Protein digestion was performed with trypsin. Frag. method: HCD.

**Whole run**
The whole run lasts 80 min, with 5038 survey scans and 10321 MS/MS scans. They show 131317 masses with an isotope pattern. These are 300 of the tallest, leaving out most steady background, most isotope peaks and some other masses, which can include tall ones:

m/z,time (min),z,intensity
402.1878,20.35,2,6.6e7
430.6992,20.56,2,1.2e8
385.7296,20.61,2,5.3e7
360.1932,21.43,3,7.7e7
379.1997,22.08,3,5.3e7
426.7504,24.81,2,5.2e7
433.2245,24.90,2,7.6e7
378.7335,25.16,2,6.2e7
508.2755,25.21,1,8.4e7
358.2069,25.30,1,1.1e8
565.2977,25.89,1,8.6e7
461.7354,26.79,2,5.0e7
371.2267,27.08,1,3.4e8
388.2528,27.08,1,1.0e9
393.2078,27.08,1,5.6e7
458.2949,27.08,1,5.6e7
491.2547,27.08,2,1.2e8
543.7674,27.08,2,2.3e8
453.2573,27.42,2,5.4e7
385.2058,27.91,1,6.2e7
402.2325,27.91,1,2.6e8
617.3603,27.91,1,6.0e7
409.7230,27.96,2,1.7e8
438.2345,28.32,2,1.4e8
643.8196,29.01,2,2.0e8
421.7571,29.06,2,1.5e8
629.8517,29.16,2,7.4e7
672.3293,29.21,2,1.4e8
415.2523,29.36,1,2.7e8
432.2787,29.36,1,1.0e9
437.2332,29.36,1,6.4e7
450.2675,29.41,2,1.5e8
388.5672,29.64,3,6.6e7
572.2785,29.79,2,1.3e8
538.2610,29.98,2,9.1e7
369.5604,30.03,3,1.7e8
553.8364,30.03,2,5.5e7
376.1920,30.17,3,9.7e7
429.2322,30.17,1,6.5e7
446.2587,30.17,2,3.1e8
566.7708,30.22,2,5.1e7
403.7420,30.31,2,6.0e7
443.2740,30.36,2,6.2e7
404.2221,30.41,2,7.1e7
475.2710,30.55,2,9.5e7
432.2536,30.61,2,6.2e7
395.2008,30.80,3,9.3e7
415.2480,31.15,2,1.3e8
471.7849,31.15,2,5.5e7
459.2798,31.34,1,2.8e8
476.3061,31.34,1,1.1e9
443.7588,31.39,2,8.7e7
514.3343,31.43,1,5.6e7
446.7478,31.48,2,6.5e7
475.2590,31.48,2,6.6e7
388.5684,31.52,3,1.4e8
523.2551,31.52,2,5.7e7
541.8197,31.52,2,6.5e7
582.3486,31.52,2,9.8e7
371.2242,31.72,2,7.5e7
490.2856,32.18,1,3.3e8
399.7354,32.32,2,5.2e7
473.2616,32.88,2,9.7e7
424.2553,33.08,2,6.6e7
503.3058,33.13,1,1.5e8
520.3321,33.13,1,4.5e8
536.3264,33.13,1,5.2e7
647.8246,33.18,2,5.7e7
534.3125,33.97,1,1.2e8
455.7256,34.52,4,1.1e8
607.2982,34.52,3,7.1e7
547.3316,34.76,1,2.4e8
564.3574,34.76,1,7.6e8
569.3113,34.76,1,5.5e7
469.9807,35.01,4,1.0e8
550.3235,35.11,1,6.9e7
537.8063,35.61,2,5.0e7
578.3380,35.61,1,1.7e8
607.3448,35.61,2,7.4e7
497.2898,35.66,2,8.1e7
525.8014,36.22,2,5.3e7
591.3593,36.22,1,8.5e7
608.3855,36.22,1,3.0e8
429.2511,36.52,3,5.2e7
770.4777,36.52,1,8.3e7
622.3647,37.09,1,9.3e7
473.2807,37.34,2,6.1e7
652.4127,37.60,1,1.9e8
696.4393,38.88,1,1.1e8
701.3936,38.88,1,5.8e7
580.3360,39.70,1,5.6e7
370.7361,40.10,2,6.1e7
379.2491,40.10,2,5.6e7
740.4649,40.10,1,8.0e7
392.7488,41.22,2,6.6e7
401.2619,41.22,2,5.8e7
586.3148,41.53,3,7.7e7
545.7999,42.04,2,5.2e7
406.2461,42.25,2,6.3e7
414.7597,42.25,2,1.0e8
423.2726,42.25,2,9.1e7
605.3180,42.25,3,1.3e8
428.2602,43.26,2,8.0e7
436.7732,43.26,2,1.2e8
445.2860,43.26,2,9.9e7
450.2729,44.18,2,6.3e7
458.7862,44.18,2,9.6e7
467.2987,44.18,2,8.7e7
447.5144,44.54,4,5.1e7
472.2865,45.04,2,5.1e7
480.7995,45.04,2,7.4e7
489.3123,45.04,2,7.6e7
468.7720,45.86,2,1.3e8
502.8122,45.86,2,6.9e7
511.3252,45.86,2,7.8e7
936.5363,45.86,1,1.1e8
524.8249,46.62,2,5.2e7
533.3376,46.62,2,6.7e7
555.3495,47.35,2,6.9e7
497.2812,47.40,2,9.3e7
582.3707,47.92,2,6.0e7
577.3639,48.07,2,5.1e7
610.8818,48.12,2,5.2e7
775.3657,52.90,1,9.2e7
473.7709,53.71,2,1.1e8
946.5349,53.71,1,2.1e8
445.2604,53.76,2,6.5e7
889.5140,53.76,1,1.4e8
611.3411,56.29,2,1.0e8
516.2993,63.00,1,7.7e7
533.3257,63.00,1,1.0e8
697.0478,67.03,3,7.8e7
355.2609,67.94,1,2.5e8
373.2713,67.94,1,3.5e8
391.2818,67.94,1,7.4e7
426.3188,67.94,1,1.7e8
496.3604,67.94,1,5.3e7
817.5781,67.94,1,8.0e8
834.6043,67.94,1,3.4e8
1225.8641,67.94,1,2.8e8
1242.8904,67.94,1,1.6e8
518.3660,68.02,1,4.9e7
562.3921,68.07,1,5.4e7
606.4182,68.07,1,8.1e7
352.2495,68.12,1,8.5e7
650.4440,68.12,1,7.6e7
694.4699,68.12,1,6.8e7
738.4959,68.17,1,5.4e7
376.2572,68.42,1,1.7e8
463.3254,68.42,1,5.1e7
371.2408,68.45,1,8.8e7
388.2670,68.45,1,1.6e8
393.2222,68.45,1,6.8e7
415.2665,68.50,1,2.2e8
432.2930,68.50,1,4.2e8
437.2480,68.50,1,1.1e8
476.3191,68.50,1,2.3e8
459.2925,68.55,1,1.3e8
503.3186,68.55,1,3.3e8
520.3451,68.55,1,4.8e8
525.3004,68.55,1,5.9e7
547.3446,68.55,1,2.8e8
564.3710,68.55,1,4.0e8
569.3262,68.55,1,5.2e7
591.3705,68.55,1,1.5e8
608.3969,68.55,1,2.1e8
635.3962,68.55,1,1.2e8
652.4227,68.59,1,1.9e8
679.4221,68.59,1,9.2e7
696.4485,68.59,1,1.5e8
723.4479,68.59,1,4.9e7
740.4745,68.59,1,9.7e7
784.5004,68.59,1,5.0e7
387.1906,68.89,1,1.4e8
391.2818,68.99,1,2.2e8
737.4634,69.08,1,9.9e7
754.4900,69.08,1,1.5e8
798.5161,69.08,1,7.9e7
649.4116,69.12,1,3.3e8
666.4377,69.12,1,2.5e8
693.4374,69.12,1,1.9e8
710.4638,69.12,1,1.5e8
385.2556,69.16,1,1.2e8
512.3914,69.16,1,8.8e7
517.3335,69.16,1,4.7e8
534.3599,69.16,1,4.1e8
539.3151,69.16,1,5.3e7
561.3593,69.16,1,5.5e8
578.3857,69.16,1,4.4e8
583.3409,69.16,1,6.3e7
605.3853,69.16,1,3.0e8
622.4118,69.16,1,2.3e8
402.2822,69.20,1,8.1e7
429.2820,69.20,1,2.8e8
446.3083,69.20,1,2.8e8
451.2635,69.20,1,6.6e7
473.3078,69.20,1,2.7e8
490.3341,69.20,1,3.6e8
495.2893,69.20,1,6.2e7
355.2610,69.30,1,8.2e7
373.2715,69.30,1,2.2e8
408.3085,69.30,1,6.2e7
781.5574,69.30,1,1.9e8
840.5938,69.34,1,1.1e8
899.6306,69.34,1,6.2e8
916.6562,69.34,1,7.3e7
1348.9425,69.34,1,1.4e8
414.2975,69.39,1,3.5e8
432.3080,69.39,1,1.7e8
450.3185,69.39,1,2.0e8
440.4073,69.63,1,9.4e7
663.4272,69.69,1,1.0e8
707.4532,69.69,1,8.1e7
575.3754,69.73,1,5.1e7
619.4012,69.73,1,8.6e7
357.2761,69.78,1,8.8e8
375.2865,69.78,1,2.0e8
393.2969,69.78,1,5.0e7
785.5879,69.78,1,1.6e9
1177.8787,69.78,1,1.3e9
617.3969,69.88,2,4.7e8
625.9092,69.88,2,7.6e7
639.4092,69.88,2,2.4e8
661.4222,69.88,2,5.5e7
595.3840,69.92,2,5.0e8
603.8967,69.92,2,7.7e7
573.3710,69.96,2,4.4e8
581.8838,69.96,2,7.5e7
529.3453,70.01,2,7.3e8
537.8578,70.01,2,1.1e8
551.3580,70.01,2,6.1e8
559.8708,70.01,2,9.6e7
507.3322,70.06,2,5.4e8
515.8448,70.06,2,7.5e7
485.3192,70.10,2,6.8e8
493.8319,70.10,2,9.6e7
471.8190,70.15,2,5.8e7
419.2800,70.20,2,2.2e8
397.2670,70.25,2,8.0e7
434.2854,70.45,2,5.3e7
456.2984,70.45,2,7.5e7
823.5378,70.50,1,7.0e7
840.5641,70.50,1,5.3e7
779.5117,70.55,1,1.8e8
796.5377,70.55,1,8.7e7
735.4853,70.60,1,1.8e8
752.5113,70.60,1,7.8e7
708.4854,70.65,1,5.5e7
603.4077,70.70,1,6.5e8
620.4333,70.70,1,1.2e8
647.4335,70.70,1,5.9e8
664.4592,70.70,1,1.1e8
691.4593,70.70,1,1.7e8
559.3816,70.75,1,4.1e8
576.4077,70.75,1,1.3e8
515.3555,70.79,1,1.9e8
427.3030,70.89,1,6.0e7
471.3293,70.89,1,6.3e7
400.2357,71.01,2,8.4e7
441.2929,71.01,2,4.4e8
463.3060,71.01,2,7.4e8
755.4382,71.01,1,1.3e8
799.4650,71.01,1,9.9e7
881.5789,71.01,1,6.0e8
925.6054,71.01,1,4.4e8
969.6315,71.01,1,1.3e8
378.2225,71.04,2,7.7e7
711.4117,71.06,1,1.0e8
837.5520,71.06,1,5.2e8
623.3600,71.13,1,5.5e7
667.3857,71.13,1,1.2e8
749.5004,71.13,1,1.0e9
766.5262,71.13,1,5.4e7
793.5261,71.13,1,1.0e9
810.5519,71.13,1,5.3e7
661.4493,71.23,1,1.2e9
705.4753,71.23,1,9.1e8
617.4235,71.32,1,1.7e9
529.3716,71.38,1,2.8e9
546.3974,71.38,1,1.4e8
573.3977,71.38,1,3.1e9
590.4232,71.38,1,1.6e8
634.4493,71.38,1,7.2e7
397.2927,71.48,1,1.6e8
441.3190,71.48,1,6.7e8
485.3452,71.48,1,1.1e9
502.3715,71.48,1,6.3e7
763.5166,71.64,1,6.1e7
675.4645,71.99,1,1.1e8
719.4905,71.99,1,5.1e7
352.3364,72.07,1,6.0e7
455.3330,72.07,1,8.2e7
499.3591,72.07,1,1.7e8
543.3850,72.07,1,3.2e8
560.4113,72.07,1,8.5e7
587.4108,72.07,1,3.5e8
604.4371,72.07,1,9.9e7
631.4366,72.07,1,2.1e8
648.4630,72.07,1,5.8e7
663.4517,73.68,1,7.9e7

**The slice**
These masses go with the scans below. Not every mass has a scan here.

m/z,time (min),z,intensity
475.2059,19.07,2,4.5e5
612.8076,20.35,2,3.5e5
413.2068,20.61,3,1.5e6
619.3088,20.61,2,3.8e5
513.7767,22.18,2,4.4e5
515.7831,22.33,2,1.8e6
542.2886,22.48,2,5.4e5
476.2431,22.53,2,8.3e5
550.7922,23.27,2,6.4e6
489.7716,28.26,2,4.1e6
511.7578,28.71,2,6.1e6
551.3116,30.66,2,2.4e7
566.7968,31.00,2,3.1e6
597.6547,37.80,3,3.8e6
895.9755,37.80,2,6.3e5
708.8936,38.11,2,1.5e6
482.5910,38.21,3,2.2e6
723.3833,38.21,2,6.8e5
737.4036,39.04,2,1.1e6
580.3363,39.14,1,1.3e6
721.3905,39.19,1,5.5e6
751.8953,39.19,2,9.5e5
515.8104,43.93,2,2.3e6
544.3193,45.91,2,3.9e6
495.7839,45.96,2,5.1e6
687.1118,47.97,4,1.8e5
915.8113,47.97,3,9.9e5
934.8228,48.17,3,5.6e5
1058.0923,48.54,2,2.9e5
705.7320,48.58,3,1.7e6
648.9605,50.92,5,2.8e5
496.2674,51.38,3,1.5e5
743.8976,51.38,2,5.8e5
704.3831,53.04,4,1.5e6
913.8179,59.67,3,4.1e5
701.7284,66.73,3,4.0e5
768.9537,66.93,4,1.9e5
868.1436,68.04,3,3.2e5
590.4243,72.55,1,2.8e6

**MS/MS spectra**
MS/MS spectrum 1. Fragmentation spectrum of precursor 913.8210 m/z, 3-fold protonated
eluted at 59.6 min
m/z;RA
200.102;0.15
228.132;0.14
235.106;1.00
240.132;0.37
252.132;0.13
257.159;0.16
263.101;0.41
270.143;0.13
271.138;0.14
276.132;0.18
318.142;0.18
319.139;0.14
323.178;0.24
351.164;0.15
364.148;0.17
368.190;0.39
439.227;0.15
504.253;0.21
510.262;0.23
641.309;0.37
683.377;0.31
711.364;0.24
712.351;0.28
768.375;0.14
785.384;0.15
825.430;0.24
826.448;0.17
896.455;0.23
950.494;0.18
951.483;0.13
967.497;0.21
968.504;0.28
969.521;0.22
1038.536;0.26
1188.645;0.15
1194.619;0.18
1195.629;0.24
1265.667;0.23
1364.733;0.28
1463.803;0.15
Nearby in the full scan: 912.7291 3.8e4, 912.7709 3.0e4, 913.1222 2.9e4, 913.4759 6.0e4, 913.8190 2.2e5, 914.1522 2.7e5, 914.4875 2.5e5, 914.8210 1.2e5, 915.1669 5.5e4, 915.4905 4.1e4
Explained peaks: y2 +YH 319.139; y4 +H(cam)K 641.309; y5 +A 712.351; y6 +L 825.430; y7 +A 896.455; y8 +A 967.497; y9 +A 1038.536; y11 +GV 1194.619; y12 +A 1265.667; y13 +V 1364.733; y14 +V 1463.803; y18^2+ 969.521; y23^2+ 1188.645; y24^3+ +T 826.448; b2 +DF 263.101; b3 +T 364.148; a2 235.106; internal-AQ 200.102; internal-VAG 228.132; internal-PAA 240.132; internal-TPA-18 252.132; internal-QK 257.159; internal-TPA 270.143; internal-AAQ 271.138; internal-FQ 276.132; internal-H(cam)K 323.178; internal-PAAQ 368.190; internal-PAAQA 439.227; internal-PAAQAA 510.262; y11 M+1 1195.629
Peptide call: DFTPAAQAAFQKVVAGVAAALAH(cam)KYH (very low, 35%); DFTPAAQAAFQKVVAGVAAALAHK(cam)YH (very low, 30%); DFTPAAQAAFQKVVAGVAAALAHKYH(cam) (very low, 10%)
Localization is not certain.

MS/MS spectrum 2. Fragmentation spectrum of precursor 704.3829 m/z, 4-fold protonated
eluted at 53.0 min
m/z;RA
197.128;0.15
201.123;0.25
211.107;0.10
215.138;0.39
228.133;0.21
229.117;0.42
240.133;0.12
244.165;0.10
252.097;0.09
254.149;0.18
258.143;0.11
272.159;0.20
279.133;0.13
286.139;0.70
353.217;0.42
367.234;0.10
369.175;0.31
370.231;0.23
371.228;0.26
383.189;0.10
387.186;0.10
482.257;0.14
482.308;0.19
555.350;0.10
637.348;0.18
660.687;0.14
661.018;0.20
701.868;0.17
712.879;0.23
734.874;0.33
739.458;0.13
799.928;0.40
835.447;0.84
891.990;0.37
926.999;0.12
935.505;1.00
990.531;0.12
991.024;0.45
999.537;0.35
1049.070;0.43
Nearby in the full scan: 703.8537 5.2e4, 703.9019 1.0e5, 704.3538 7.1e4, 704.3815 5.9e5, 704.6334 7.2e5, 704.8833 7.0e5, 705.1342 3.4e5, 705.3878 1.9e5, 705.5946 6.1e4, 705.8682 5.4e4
Explained peaks: -
Peptide call: none found

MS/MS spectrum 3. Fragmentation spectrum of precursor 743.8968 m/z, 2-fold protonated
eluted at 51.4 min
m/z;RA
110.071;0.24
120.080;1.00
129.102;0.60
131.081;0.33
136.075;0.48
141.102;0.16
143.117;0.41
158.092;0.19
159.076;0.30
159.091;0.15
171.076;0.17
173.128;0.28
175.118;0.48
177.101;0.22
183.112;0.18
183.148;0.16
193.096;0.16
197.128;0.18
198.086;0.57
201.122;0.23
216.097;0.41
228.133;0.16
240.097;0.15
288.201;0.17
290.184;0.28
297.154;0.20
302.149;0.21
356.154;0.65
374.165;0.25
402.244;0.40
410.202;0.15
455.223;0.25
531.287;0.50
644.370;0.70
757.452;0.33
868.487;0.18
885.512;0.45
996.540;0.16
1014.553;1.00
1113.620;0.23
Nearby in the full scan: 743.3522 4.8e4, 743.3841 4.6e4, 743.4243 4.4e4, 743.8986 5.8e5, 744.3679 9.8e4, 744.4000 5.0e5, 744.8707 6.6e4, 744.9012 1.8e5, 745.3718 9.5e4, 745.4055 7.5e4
Explained peaks: y1 +R 175.118; y2 +L 288.201; y3 +N 402.244; y4 +E 531.287; y5 +I 644.370; y6 +I 757.452; y7 +Q 885.512; y8 +E 1014.553; y9 +V 1113.620; b2 +SA 159.076; b4 +NT 374.165; y1-17 158.092; y7-17 868.487; y8-18 996.540; b4-18 356.154; b5-18 455.223; a2 131.081; internal-TV-28 173.128; internal-TV-18 183.112; internal-NT-18 198.086; internal-TV 201.122; internal-NT 216.097; internal-NL 228.133
Peptide call: SANTVEQIIENLR (high, 99%)

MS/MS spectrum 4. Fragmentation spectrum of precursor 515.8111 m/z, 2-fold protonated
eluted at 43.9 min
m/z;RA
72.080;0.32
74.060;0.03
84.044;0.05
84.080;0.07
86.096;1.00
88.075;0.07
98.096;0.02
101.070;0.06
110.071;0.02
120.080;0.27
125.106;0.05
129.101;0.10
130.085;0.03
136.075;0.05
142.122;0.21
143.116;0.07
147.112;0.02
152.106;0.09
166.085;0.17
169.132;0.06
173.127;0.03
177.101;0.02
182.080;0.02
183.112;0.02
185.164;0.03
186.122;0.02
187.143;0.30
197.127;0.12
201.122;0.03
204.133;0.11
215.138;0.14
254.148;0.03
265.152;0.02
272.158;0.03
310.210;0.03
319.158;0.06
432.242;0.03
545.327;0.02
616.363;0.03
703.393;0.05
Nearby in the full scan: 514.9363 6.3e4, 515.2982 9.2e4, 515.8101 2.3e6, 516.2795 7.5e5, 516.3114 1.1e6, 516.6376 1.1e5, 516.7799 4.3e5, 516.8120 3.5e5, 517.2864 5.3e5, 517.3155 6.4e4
Explained peaks: y1 +K 147.112; y2 +G 204.133; y3 +D 319.158; y4 +L 432.242; y5 +L 545.327; y6 +A 616.363; y7 +S 703.393; b2 +LT 215.138; y1-18 129.101; y1-17 130.085; y2-18 186.122; b2-18 197.127; b3-18 310.210; a2 187.143; internal-LS-28 173.127; internal-LS-18 183.112; internal-LS 201.122; internal-LSA-18 254.148; internal-LSA 272.158; imm T 74.060; imm K-17 84.080; imm L/I 86.096
Peptide call: LTLSALLDGK (medium, 70%); LTLSALIDGK (very low, 25%)
These differ only by I and L, which have the same mass.

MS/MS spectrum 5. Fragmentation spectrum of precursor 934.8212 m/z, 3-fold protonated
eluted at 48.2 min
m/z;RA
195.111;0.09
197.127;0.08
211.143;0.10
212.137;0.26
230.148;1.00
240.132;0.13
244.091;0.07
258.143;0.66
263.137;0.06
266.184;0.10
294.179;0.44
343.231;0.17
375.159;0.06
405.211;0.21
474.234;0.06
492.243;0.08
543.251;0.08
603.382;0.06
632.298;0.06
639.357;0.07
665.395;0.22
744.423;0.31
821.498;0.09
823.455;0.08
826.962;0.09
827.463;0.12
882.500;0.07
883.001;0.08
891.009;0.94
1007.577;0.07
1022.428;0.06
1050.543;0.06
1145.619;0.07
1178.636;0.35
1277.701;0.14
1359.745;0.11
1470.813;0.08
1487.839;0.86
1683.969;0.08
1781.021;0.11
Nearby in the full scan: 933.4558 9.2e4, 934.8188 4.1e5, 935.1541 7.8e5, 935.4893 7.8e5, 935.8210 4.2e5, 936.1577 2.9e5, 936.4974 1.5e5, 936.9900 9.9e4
Explained peaks: y3 +PVK 343.231; y6 +PPQ 665.395; y7 +R 821.498; y8 +W 1007.577; y10 +GN 1178.636; y11 +V 1277.701; y11^2+ 639.357; y13 +PL 1487.839; y13^2+ 744.423; y15 +PV 1683.969; y16 +P 1781.021; y16^2+ 891.009; b2 +(cam)-SL 258.143; b3 +F 405.211; b4 +S 492.243; b9 1022.428; y13-17 1470.813; y16-17^2+ 882.500; b2-18 240.132; b4-18 474.234; b6-18 632.298; a2 230.148; internal-PP 195.111; internal-PV 197.127; internal-PL 211.143; internal-EN 244.091; internal-PPV 294.179; internal-PPVPLV 603.382; y16-17^2+ M+1 883.001
Peptide call: (cam)-SLFSSAENEPPVPLVGNWRPPQPVK (medium, 75%)

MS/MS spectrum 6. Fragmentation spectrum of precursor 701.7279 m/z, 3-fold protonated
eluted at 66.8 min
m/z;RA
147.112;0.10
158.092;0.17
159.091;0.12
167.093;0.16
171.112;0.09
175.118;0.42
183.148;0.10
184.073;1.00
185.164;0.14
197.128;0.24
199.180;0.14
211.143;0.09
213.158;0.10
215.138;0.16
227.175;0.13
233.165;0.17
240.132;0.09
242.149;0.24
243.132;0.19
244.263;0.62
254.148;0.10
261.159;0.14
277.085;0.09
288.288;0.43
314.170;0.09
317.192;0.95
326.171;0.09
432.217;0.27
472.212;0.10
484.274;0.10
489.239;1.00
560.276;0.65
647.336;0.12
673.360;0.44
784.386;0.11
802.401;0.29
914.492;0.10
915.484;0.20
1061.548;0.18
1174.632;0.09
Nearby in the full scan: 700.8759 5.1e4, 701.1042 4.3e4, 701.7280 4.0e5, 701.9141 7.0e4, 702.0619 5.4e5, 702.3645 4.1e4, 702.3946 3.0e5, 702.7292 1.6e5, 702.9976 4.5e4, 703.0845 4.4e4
Explained peaks: -
Peptide call: no peptide assigned

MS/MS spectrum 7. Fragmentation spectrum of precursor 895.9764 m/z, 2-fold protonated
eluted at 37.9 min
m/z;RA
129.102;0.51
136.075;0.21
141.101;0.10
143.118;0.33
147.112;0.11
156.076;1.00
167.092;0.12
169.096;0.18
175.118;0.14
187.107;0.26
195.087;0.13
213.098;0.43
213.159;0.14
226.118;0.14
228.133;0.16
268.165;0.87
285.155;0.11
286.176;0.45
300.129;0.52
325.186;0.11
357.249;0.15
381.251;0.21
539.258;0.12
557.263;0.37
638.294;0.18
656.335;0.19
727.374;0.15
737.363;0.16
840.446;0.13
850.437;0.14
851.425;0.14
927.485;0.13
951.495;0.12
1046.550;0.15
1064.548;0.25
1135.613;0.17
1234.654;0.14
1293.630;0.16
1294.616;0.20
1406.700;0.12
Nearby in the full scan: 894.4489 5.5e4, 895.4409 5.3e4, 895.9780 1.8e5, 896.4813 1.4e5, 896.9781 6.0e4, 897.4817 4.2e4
Explained peaks: y1 +H 156.076; y2 +G 213.098; y3 +S 300.129; y6 +GSI 557.263; y7 +V 656.335; y8 +A 727.374; y9 +L 840.446; y10 +S 927.485; y11 +H 1064.548; y14 +GGD 1293.630; y15 +L 1406.700; b2 +VS 187.107; b3 +V 286.176; b10 951.495; b12 +LA 1135.613; y2-18 195.087; y6-18 539.258; b2-18 169.096; b3-18 268.165; b11-18 1046.550; internal-VL 213.159; internal-LGG 228.133
Peptide call: VSVVLGGDHSLAVGSISGH (high, 99%)

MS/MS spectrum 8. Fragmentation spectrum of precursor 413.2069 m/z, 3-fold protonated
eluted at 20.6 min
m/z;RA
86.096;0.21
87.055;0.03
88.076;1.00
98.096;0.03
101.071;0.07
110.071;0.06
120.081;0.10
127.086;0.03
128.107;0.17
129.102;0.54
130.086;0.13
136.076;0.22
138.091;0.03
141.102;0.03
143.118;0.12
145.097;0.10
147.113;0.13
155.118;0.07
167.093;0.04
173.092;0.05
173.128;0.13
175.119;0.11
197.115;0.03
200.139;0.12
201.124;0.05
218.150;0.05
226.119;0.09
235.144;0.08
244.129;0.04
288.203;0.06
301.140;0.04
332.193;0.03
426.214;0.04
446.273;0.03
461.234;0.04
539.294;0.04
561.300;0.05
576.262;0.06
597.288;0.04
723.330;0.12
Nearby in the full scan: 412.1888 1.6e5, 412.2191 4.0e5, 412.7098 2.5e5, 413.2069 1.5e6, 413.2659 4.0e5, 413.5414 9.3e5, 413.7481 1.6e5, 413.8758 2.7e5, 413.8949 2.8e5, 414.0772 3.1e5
Explained peaks: y1 +K 147.113; y2 +A 218.150; y3 +N 332.193; y4 +E 461.234; y5 +D 576.262; y6 +F 723.330; y7^2+ +K 426.214; b2 +VT 201.124; y1-18 129.102; y1-17 130.086; y2-18 200.139; a2 173.128; imm N 87.055; imm F 120.081
Peptide call: VTADKFDENAK (high, 99%)

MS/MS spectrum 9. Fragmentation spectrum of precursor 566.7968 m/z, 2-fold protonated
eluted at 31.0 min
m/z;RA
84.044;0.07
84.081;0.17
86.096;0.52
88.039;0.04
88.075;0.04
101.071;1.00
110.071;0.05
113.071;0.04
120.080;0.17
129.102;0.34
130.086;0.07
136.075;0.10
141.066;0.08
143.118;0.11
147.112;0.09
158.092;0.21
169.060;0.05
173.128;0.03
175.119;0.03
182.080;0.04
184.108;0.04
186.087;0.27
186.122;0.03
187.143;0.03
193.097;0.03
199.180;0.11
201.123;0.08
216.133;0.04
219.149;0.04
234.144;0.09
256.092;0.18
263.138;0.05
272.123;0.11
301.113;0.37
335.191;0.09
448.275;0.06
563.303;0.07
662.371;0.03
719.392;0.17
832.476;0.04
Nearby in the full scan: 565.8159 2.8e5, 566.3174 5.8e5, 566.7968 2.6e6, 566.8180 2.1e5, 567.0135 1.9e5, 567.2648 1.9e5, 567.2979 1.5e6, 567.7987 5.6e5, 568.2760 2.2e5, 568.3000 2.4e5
Explained peaks: y1 +K 147.112; y2 +S 234.144; y3 +T 335.191; y4 +L 448.275; y5 +D 563.303; y6 +V 662.371; y7 +G 719.392; y8 +L 832.476; b2 +(cam)-AG 186.087; b3 +D 301.113; y1-18 129.102; y1-17 130.086; y2-18 216.133; a1 101.071; a2 158.092; internal-GVD 272.123; imm K-17 84.081; imm L/I 86.096; imm D 88.039
Peptide call: (cam)-AGDLGVDLTSK (medium, 70%)

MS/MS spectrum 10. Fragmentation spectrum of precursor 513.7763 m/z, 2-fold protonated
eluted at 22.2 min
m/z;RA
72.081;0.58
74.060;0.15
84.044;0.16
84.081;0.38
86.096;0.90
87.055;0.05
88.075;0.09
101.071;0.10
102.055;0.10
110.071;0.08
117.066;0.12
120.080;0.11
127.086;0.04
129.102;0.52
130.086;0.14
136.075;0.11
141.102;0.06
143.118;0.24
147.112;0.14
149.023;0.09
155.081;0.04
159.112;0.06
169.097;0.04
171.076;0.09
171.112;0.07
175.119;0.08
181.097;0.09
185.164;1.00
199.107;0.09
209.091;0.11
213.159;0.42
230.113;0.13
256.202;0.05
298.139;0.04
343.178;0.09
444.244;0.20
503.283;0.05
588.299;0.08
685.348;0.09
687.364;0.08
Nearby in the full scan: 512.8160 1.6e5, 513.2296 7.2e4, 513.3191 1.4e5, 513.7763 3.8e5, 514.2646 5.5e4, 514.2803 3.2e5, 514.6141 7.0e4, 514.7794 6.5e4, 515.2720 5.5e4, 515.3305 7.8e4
Explained peaks: y1 +K 147.112; y4 +PAE 444.244; y6 +GS 588.299; y7 +P 685.348; y7^2+ 343.178; b2 +LV 213.159; y1-18 129.102; y1-17 130.086; a2 185.164; internal-PG-28 127.086; internal-PA-28 141.102; internal-PG 155.081; internal-PA 169.097; internal-PAE 298.139; imm V 72.081; imm E-18 84.044; imm K-17 84.081; imm L/I 86.096; imm E 102.055
Peptide call: LVEPGSPAEK (high, 98%)

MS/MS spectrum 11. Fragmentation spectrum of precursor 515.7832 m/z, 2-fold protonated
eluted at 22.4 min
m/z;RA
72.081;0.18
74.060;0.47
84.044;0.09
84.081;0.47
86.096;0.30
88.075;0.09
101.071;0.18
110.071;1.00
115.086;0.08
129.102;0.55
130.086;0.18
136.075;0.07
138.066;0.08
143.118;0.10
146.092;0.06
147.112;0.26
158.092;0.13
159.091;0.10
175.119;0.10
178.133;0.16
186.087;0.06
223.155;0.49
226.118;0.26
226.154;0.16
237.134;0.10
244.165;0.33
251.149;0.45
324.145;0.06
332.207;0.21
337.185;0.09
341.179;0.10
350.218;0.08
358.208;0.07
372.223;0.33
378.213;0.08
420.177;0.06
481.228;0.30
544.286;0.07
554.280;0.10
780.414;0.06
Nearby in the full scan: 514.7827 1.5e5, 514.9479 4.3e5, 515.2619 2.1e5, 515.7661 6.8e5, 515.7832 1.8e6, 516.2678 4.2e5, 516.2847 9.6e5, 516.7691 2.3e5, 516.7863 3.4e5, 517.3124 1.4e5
Explained peaks: y1 +K 147.112; y2 +P 244.165; y3 +N 358.208; y4 +W 544.286; y5^2+ +H 341.179; y6 +V 780.414; b2 +HL 251.149; b3 +V 350.218; b5^2+ +HW 337.185; y1-18 129.102; y1-17 130.086; y2-18 226.154; b3-18 332.207; a2 223.155; internal-VH 237.134; internal-HW 324.145; imm V 72.081; imm K-17 84.081; imm L/I 86.096; imm H 110.071; imm W 159.091
Peptide call: HLVHWNPK (high, 99%)

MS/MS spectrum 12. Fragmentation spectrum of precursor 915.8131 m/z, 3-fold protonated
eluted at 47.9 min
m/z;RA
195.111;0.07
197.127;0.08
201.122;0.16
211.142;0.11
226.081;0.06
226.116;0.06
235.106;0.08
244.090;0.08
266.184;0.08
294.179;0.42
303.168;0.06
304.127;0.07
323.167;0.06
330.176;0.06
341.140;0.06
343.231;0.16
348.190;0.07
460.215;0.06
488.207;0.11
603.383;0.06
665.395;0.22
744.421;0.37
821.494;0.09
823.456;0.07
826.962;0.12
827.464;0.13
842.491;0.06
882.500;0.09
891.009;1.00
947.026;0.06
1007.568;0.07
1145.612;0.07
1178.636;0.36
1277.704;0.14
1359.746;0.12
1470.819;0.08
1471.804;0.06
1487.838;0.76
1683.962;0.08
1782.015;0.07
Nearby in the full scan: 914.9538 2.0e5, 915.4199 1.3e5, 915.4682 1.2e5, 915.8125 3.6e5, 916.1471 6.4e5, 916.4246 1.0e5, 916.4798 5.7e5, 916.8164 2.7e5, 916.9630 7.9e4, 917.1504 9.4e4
Explained peaks: y3 +PVK 343.231; y6 +PPQ 665.395; y7 +R 821.494; y8 +W 1007.568; y10 +GN 1178.636; y11 +V 1277.704; y13 +PL 1487.838; y13^2+ 744.421; y15 +PV 1683.962; y15^2+ 842.491; y16^2+ +P 891.009; b2 +SL 201.122; b3 +F 348.190; y13-17 1470.819; y16-17^2+ 882.500; y17-17^2+ 947.026; b3-18 330.176; internal-PP 195.111; internal-PV 197.127; internal-PL 211.142; internal-EN-18 226.081; internal-PQ 226.116; internal-FS 235.106; internal-EN 244.090; internal-PPV 294.179; internal-PPQ 323.167; internal-PPVPLV 603.383
Peptide call: SLFSSAENEPPVPLVGNWRPPQPVK (fairly high, 90%)

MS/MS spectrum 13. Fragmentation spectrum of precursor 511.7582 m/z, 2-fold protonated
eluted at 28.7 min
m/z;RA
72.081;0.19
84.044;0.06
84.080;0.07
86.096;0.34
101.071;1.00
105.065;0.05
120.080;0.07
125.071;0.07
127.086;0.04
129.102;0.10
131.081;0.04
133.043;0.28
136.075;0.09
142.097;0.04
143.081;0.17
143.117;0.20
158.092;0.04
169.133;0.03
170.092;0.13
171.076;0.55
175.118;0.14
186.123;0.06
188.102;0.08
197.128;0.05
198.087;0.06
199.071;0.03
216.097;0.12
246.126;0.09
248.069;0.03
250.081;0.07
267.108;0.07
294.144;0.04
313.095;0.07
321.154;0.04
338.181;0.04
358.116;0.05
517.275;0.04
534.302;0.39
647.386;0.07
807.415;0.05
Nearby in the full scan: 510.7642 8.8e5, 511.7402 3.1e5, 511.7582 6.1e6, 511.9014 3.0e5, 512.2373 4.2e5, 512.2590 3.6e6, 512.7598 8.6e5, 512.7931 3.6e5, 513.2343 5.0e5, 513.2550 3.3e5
Explained peaks: y1 +R 175.118; y2 +Y 338.181; y4 +PV 534.302; y5 +L 647.386; y6 +C(cam) 807.415; b2 +(cam)-AS 216.097; y1-17 158.092; y2-17 321.154; y4-17 517.275; b2-18 198.087; b3-18 358.116; a1 101.071; a2 188.102; internal-PV-28 169.133; internal-PV 197.128; internal-SC(cam) 248.069; imm V 72.081; imm L/I 86.096; imm C(cam) 133.043; imm Y 136.075
Peptide call: (cam)-ASC(cam)LPVYR (medium, 70%)

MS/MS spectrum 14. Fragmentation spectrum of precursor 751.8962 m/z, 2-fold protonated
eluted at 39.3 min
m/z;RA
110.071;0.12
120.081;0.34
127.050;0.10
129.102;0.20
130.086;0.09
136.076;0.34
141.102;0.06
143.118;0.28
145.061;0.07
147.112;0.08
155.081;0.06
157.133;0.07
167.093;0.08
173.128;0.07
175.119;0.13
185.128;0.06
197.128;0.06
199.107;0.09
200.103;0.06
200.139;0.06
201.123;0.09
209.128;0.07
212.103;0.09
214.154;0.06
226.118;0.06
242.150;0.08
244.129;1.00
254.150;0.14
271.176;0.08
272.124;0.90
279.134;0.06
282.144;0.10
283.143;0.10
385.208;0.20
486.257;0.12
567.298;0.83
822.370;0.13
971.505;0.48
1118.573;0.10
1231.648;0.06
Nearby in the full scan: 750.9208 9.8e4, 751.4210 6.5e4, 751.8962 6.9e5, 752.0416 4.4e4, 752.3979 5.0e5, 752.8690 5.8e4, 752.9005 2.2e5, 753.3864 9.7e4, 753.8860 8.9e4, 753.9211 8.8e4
Explained peaks: y1 +R 175.119; y8 971.505; y8^2+ 486.257; y9 +F 1118.573; y10 +L 1231.648; b2 +(cam)-DV 272.124; b3 +L 385.208; a1 145.061; a2 244.129; internal-PG 155.081; internal-LQ-28 214.154; internal-LQ 242.150; imm H 110.071; imm F 120.081; imm Y 136.076
Peptide call: (cam)-DVLFPGYTHLQR (very low, 25%); D(cam)VLFPGYTHLQR (very low, 10%)
Localization is not certain.

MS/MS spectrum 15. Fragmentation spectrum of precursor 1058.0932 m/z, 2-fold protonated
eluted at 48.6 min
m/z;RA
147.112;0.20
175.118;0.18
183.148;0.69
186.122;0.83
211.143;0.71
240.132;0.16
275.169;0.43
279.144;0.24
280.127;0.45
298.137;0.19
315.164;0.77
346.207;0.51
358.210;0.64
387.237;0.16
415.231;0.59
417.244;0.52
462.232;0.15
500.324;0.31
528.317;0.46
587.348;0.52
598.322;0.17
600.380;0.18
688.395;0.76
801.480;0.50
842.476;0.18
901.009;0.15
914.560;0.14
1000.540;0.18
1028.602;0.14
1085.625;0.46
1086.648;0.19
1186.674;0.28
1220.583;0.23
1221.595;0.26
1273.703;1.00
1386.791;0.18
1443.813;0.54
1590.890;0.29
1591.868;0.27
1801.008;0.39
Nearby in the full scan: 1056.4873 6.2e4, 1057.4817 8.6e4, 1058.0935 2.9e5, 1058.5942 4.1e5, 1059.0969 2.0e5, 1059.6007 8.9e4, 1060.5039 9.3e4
Explained peaks: y1 +K 147.112; y3 +GA 275.169; y4 +A 346.207; y5 +A 417.244; y7 +GL 587.348; y8 +T 688.395; y9 +I 801.480; y10 +I 914.560; y11 +N 1028.602; y12 +G 1085.625; y13 +T 1186.674; y14 +S 1273.703; y15 +I 1386.791; y16 +G 1443.813; y17 +F 1590.890; y19 +PL 1801.008; y19^2+ 901.009; b1 +(cam)-K 186.122; b2 +E 315.164; b7 842.476; b2-17 298.137; internal-PL-28 183.148; internal-PL 211.143; internal-PLF 358.210; internal-PLFG 415.231; internal-PLFGI 528.317
Peptide call: (cam)-KEPLFGISTGNIITGLAAGAK (fairly high, 90%)

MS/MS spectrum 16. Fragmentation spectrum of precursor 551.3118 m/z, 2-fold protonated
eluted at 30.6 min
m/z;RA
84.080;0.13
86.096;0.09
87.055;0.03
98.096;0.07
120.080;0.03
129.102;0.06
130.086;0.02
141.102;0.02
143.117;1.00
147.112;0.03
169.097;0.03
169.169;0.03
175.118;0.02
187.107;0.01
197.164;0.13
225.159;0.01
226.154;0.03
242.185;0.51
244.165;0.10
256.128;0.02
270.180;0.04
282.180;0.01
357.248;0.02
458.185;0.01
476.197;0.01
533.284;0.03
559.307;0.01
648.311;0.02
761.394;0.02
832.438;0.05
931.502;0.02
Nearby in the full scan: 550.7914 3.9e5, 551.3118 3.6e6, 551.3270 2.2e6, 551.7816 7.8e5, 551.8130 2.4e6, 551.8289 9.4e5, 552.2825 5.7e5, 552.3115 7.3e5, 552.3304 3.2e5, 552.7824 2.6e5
Explained peaks: y1 +K 147.112; y2 +P 244.165; y3 +L 357.248; y5 +SD 559.307; y8 +SSV 832.438; y9 +V 931.502; b2 +(cam)-LV 270.180; y1-18 129.102; y1-17 130.086; y2-18 226.154; a1 143.117; a2 242.185; internal-VS-18 169.097; internal-VS 187.107; imm K-17 84.080; imm L/I 86.096
Peptide call: (cam)-LVSSVSDLPK (medium, 75%)

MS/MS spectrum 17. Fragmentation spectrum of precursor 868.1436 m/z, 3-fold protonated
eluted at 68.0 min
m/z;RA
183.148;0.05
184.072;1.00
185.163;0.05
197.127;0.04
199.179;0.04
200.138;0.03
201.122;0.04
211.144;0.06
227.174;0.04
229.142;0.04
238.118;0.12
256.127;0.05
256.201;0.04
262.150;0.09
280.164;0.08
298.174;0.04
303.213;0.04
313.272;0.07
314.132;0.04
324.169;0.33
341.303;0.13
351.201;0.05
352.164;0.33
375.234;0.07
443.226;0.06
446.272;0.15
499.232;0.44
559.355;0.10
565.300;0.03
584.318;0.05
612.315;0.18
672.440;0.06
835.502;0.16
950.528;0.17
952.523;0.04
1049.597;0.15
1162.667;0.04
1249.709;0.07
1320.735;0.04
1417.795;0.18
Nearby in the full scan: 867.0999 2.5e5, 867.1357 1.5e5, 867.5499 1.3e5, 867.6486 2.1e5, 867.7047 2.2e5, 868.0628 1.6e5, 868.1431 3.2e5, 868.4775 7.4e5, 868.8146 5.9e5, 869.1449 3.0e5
Explained peaks: y2 +SR 262.150; y3 +I 375.234; y4 +A 446.272; y5 +L 559.355; y6 +L 672.440; y7 +Y 835.502; y8 +D 950.528; y9 +V 1049.597; y10 +L 1162.667; y11 +S 1249.709; y12 +A 1320.735; y13 +P 1417.795; b2 +(cam)-FF 352.164; b3 +F 499.232; b4 +I 612.315; a2 324.169; a4 584.318; internal-IP-28 183.148; internal-LL-28 199.179; internal-LS 201.122; internal-IP 211.144; internal-LL 227.174; internal-PAS-18 238.118; internal-PAS 256.127; internal-PLS-18 280.164; internal-PLS 298.174
Peptide call: (cam)-FFFIPLSYLPASLVDYLLAISR (low, 40%)

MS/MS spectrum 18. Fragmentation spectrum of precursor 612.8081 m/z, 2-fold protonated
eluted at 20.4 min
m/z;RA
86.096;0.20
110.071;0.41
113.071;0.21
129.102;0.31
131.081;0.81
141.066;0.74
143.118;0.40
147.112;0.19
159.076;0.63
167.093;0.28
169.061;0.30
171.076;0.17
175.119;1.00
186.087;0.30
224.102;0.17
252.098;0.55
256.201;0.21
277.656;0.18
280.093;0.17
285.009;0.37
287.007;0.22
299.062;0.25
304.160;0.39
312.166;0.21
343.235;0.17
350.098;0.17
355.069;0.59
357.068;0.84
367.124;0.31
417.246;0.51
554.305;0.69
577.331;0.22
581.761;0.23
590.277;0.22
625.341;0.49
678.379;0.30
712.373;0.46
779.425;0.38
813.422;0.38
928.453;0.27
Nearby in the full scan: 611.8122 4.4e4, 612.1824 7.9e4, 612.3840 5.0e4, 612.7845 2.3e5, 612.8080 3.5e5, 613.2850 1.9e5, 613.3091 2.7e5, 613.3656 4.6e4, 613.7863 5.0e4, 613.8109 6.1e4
Explained peaks: y1 +R 175.119; y5 577.331; y6 +T 678.379; y7 +T 779.425; b2 +SA 159.076; b2-18 141.066; a2 131.081; imm L/I 86.096
Peptide call: SAGTETTSTTLR (fairly high, 90%)

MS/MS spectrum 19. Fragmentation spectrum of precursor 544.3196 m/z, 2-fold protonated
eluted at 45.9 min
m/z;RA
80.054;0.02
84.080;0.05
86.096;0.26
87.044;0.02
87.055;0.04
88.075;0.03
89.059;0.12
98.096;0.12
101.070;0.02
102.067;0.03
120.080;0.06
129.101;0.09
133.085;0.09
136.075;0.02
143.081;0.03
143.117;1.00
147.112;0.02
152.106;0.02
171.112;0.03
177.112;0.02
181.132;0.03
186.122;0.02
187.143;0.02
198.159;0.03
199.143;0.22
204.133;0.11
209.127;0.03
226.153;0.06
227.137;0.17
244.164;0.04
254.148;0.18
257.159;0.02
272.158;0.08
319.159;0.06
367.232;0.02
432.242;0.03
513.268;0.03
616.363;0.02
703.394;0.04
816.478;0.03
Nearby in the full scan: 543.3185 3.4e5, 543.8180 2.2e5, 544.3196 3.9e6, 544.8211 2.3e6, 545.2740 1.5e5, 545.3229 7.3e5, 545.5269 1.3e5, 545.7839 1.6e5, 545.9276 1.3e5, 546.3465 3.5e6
Explained peaks: y1 +K 147.112; y2 +G 204.133; y3 +D 319.159; y4 +L 432.242; y6 +AL 616.363; y7 +S 703.394; y8 +L 816.478; b1 +(cam)-L 171.112; b2 +T 272.158; y1-18 129.101; y2-18 186.122; b2-18 254.148; b3-18 367.232; a1 143.117; a2 244.164; imm K-17 84.080; imm L/I 86.096
Peptide call: (cam)-LTLSALLDGK (medium, 70%); (cam)-LTLSALIDGK (very low, 20%)
These differ only by I and L, which have the same mass.

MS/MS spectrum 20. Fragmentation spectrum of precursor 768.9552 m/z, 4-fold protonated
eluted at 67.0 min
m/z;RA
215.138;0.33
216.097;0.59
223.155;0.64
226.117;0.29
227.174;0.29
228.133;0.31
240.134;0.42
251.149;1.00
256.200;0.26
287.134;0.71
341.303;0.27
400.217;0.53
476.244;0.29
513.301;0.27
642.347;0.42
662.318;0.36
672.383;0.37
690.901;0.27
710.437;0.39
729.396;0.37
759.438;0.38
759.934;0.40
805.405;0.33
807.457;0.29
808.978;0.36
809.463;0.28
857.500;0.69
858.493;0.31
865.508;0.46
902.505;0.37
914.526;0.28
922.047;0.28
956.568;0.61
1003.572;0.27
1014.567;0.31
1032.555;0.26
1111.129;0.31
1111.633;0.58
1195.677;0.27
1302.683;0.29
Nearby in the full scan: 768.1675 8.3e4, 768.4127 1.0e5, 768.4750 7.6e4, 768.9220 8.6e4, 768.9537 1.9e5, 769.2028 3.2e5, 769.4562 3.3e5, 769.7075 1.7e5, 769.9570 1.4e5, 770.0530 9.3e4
Explained peaks: y5 672.383; y6 +G 729.396; y9 +TAL 1014.567; y16^2+ 857.500; b2 +HL 251.149; b9 914.526; y13-18^2+ 690.901; b10-17^2+ 513.301; a2 223.155
Peptide call: HLPSVPGLLKLFGLTTILSATALGFLAH(cam)K (very low, 35%)

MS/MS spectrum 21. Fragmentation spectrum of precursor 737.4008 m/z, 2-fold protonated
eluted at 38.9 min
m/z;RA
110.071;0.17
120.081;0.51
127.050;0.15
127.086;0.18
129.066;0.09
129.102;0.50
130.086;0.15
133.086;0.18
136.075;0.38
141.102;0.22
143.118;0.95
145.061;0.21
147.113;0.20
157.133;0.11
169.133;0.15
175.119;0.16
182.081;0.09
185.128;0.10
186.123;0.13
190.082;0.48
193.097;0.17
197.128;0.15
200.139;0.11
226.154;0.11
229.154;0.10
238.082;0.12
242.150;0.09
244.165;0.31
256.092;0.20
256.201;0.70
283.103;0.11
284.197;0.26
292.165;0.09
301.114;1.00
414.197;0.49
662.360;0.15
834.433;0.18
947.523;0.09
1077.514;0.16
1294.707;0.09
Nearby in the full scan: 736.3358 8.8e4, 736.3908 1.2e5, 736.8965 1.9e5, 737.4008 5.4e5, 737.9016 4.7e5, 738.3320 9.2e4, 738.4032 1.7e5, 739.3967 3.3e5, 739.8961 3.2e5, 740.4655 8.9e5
Explained peaks: y1 +K 147.113; y2 +P 244.165; y8 834.433; y9 +L 947.523; b2 +(cam)-DQ 301.114; b3 +L 414.197; y1-18 129.102; y1-17 130.086; y2-18 226.154; b2-18 283.103; a1 145.061; internal-LLG 284.197; imm Y 136.075
Peptide call: (cam)-DQLLLGPTYATPK (medium, 70%)

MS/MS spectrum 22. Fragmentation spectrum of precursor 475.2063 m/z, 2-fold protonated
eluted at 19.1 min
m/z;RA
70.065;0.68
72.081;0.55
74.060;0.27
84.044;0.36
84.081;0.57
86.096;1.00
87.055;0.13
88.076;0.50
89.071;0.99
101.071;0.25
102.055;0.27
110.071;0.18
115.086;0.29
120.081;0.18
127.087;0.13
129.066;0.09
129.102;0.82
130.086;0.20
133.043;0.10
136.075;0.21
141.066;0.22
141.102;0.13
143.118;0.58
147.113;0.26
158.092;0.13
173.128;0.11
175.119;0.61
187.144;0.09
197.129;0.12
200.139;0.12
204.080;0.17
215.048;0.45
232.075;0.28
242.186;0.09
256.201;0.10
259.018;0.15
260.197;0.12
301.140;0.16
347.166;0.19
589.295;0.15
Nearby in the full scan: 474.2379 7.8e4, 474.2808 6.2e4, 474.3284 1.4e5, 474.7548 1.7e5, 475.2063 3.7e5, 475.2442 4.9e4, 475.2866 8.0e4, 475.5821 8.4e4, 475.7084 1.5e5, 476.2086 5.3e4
Explained peaks: y1 +R 175.119; y3 +GD 347.166; y5 +LE 589.295; b2 +AC(cam) 232.075; y1-17 158.092; a2 204.080; imm E-18 84.044; imm L/I 86.096; imm E 102.055; imm C(cam) 133.043
Peptide call: AC(cam)ELEGDR (low, 50%)

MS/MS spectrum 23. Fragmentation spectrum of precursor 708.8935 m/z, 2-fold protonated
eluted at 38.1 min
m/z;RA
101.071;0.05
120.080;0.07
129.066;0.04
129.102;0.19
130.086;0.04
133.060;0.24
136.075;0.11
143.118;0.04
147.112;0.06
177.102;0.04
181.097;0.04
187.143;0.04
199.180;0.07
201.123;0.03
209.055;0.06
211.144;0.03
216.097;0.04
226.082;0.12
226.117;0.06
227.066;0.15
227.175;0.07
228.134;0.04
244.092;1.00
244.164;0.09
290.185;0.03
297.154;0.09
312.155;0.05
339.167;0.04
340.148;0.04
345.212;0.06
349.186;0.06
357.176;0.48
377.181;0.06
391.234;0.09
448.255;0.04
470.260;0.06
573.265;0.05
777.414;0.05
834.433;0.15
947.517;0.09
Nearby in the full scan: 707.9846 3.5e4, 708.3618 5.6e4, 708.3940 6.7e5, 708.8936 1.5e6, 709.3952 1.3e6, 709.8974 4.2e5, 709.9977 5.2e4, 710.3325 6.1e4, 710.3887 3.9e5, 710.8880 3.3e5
Explained peaks: y1 +K 147.112; y2 +P 244.164; y3 +T 345.212; y7 777.414; y8 +G 834.433; y9 +L 947.517; b2 +DQ 244.092; b3 +L 357.176; b4 +L 470.260; y1-18 129.102; y1-17 130.086; b2-18 226.082; b2-17 227.066; b3-18 339.167; b3-17 340.148; a2 216.097; internal-LL-28 199.180; internal-LL 227.175; imm Q 101.071; imm Y 136.075
Peptide call: DQLLLGPTYATPK (high, 99%)

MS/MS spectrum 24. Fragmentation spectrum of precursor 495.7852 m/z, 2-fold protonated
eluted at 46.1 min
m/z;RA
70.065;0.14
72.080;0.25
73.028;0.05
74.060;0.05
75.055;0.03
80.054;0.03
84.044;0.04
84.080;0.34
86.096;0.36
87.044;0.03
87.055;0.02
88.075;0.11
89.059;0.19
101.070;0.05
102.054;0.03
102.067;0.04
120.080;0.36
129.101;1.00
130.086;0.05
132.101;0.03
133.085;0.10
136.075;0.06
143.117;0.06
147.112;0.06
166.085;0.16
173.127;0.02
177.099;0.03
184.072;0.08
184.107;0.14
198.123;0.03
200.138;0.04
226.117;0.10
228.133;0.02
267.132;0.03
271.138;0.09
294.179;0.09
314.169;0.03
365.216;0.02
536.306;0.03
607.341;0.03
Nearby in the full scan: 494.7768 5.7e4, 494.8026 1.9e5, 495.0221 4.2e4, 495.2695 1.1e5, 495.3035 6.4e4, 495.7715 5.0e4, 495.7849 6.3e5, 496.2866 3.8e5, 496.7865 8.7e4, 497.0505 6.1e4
Explained peaks: y1 +K 147.112; y2 +F 294.179; y4 +EL 536.306; y5 +A 607.341; b2 +(cam)-VN 271.138; y1-17 130.086; a1 129.101; internal-NL-28 200.138; internal-NL 228.133; internal-LAE 314.169; imm V 72.080; imm E-18 84.044; imm K-17 84.080; imm L/I 86.096; imm N 87.055; imm E 102.054; imm F 120.080
Peptide call: (cam)-VNLAELFK (medium, 75%)

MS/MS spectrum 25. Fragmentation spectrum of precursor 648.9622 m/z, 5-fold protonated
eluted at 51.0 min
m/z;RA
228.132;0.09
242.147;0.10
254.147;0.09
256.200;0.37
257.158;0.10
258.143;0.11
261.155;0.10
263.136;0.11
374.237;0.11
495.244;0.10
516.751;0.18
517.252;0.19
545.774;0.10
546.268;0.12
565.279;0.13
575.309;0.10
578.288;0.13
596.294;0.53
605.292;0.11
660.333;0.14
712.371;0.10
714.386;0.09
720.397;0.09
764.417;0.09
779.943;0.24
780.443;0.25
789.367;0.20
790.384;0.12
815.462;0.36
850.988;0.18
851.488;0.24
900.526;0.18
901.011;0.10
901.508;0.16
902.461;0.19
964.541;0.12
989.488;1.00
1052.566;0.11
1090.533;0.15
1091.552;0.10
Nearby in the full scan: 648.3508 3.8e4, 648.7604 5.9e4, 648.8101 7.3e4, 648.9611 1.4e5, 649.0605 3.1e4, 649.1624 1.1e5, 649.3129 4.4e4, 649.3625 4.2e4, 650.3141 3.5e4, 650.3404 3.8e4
Explained peaks: y3 +GGK 261.155; y4 +L 374.237; y15^2+ 779.943; y16^2+ +A 815.462; y17^2+ +A 850.988; y18^2+ +V 900.526; y19^2+ +Q 964.541; b14-17^2+ 712.371; y15^2+ M+1 780.443; y17^2+ M+1 851.488
Peptide call: VAFTGSTEVGHLIQVAAGSSNLKRVTLELGGK via the M+1 peak (low, 60%)

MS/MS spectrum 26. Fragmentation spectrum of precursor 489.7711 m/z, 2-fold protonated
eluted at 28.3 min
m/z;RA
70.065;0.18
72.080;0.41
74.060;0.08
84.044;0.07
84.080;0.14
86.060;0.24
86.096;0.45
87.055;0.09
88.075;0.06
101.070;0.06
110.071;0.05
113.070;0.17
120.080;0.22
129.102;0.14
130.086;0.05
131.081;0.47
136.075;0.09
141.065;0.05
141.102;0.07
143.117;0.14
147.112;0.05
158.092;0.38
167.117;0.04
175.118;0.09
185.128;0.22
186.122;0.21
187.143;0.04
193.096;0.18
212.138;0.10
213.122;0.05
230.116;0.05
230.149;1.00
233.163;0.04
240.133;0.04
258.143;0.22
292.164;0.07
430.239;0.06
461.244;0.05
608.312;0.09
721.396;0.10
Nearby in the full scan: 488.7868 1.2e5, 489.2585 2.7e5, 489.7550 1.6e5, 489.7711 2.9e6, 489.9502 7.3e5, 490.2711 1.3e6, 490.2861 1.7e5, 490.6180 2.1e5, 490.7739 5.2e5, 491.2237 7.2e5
Explained peaks: y1 +R 175.118; y4 +SAQ 461.244; y5 +F 608.312; y6 +I 721.396; b2 +KE 258.143; y1-17 158.092; b2-18 240.133; a2 230.149; imm E-18 84.044; imm K-17 84.080; imm L/I 86.096; imm Q 101.070; imm F 120.080
Peptide call: KEIFSAQR (fairly high, 95%)

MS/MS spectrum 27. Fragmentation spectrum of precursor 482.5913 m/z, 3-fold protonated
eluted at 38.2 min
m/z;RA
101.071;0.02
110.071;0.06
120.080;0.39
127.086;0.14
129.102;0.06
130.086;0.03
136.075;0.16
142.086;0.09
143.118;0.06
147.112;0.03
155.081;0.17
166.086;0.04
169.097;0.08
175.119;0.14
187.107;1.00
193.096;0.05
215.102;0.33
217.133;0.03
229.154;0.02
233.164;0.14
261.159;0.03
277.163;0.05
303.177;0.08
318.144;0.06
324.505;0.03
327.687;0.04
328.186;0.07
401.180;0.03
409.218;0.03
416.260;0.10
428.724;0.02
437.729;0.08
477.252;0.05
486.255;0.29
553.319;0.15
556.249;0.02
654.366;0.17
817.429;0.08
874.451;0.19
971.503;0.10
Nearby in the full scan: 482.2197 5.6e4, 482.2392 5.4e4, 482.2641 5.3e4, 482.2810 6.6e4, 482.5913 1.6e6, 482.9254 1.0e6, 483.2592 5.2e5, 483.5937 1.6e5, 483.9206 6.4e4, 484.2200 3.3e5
Explained peaks: y1 +R 175.119; y2 +Q 303.177; y3 +L 416.260; y4 +H 553.319; y4^2+ 277.163; y5 +T 654.366; y5^2+ 327.687; y6 +Y 817.429; y6^2+ 409.218; y7 +G 874.451; y7^2+ 437.729; y8 +P 971.503; y8^2+ 486.255; b2 +DV 215.102; b3 +L 328.186; y7-18^2+ 428.724; y8-18^2+ 477.252; a2 187.107; internal-PG-28 127.086; internal-PG 155.081; internal-LF-28 233.164; internal-LF 261.159; internal-PGY 318.144; internal-PGYTH 556.249; imm Q 101.071; imm H 110.071; imm F 120.080; imm Y 136.075
Peptide call: DVLFPGYTHLQR (high, 99%)

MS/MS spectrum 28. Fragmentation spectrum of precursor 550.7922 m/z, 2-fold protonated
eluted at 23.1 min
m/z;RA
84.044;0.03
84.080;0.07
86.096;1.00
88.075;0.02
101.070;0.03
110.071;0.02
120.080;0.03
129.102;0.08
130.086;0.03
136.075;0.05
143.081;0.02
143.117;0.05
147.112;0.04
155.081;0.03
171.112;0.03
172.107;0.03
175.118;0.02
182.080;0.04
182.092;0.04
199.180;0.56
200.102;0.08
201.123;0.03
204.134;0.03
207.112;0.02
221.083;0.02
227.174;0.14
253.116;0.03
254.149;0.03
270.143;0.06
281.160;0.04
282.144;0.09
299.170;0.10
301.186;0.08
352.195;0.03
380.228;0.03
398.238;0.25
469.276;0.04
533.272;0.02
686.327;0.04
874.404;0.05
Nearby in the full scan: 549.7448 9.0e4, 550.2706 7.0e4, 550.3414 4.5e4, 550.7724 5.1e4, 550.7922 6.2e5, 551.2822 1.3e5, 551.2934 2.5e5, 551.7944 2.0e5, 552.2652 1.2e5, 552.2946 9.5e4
Explained peaks: y1 +K 147.112; y2 +G 204.134; y3 +P 301.186; y4 +P 398.238; y5 +A 469.276; y7 +GC(cam) 686.327; y9 +ST 874.404; b2 +IL 227.174; y1-18 129.102; y1-17 130.086; y4-18 380.228; a2 199.180; internal-PG 155.081; internal-LS 201.123; imm K-17 84.080; imm L/I 86.096
Peptide call: ILSTGC(cam)APPGK (high, 99%)

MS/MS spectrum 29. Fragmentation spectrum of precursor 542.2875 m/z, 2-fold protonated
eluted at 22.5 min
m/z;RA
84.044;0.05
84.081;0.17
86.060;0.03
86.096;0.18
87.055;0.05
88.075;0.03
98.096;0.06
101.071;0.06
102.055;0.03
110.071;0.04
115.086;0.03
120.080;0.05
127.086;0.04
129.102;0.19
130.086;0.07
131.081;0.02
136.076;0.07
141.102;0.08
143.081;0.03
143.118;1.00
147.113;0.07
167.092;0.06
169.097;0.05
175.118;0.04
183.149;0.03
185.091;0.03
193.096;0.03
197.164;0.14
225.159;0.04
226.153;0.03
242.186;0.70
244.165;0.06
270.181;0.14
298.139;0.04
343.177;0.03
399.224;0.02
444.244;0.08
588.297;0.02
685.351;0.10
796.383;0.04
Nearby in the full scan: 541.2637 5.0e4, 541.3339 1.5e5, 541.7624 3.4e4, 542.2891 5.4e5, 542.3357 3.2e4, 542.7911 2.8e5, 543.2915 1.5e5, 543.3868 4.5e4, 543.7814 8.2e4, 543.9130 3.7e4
Relative to scan 10, this peptide measures about 57.02 Da heavier. Shared peaks include scan 10's y1, y4, y6, y7 and y7^2+. Shifted by that mass: scan 10's b2 to 270.181.
Explained peaks: y1 +K 147.113; y4 +PAE 444.244; y6 +GS 588.297; y7 +P 685.351; y7^2+ 343.177; b2 +(cam)-LV 270.181; b3 +E 399.224; y1-18 129.102; y1-17 130.086; y8-18 796.383; a1 143.118; a2 242.186; internal-PA-28 141.102; internal-PA 169.097; internal-SP 185.091; internal-PAE 298.139; imm E-18 84.044; imm K-17 84.081; imm L/I 86.096; imm E 102.055
Peptide call: (cam)-LVEPGSPAEK (medium, 70%)

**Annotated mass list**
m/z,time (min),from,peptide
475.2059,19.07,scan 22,AC(cam)ELEGDR (only a guess)
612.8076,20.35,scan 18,SAGTETTSTTLR
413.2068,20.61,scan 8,VTADKFDENAK
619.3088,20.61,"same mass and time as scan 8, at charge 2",VTADKFDENAK
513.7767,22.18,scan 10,LVEPGSPAEK
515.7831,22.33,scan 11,HLVHWNPK
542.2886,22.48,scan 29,(cam)-LVEPGSPAEK (uncertain)
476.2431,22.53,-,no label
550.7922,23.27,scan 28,ILSTGC(cam)APPGK
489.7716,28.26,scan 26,KEIFSAQR
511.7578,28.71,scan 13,(cam)-ASC(cam)LPVYR (uncertain)
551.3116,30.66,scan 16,(cam)-LVSSVSDLPK (uncertain)
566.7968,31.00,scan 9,(cam)-AGDLGVDLTSK (uncertain)
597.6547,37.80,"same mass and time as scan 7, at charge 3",VSVVLGGDHSLAVGSISGH
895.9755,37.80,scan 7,VSVVLGGDHSLAVGSISGH
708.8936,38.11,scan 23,DQLLLGPTYATPK
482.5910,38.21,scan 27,DVLFPGYTHLQR
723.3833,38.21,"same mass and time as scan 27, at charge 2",DVLFPGYTHLQR
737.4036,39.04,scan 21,(cam)-DQLLLGPTYATPK (uncertain)
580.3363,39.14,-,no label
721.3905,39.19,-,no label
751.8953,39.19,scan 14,(cam)-DVLFPGYTHLQR (only a guess)
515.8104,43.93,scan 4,LTLSALLDGK (I or L uncertain)
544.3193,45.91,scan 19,(cam)-LTLSALLDGK (I or L uncertain)
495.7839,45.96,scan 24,(cam)-VNLAELFK (uncertain)
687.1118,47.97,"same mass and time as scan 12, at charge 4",SLFSSAENEPPVPLVGNWRPPQPVK
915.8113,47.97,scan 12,SLFSSAENEPPVPLVGNWRPPQPVK
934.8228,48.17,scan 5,(cam)-SLFSSAENEPPVPLVGNWRPPQPVK (uncertain)
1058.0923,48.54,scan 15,(cam)-KEPLFGISTGNIITGLAAGAK
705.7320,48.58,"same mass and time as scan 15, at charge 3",(cam)-KEPLFGISTGNIITGLAAGAK
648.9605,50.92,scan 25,VAFTGSTEVGHLIQVAAGSSNLKRVTLELGGK via the M+1 peak (uncertain)
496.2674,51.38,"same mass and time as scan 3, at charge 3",SANTVEQIIENLR
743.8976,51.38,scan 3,SANTVEQIIENLR
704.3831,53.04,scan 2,no label
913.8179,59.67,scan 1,DFTPAAQAAFQKVVAGVAAALAH(cam)KYH (only a guess)
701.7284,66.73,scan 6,no label
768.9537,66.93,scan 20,HLPSVPGLLKLFGLTTILSATALGFLAH(cam)K (only a guess)
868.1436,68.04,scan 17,(cam)-FFFIPLSYLPASLVDYLLAISR (only a guess)
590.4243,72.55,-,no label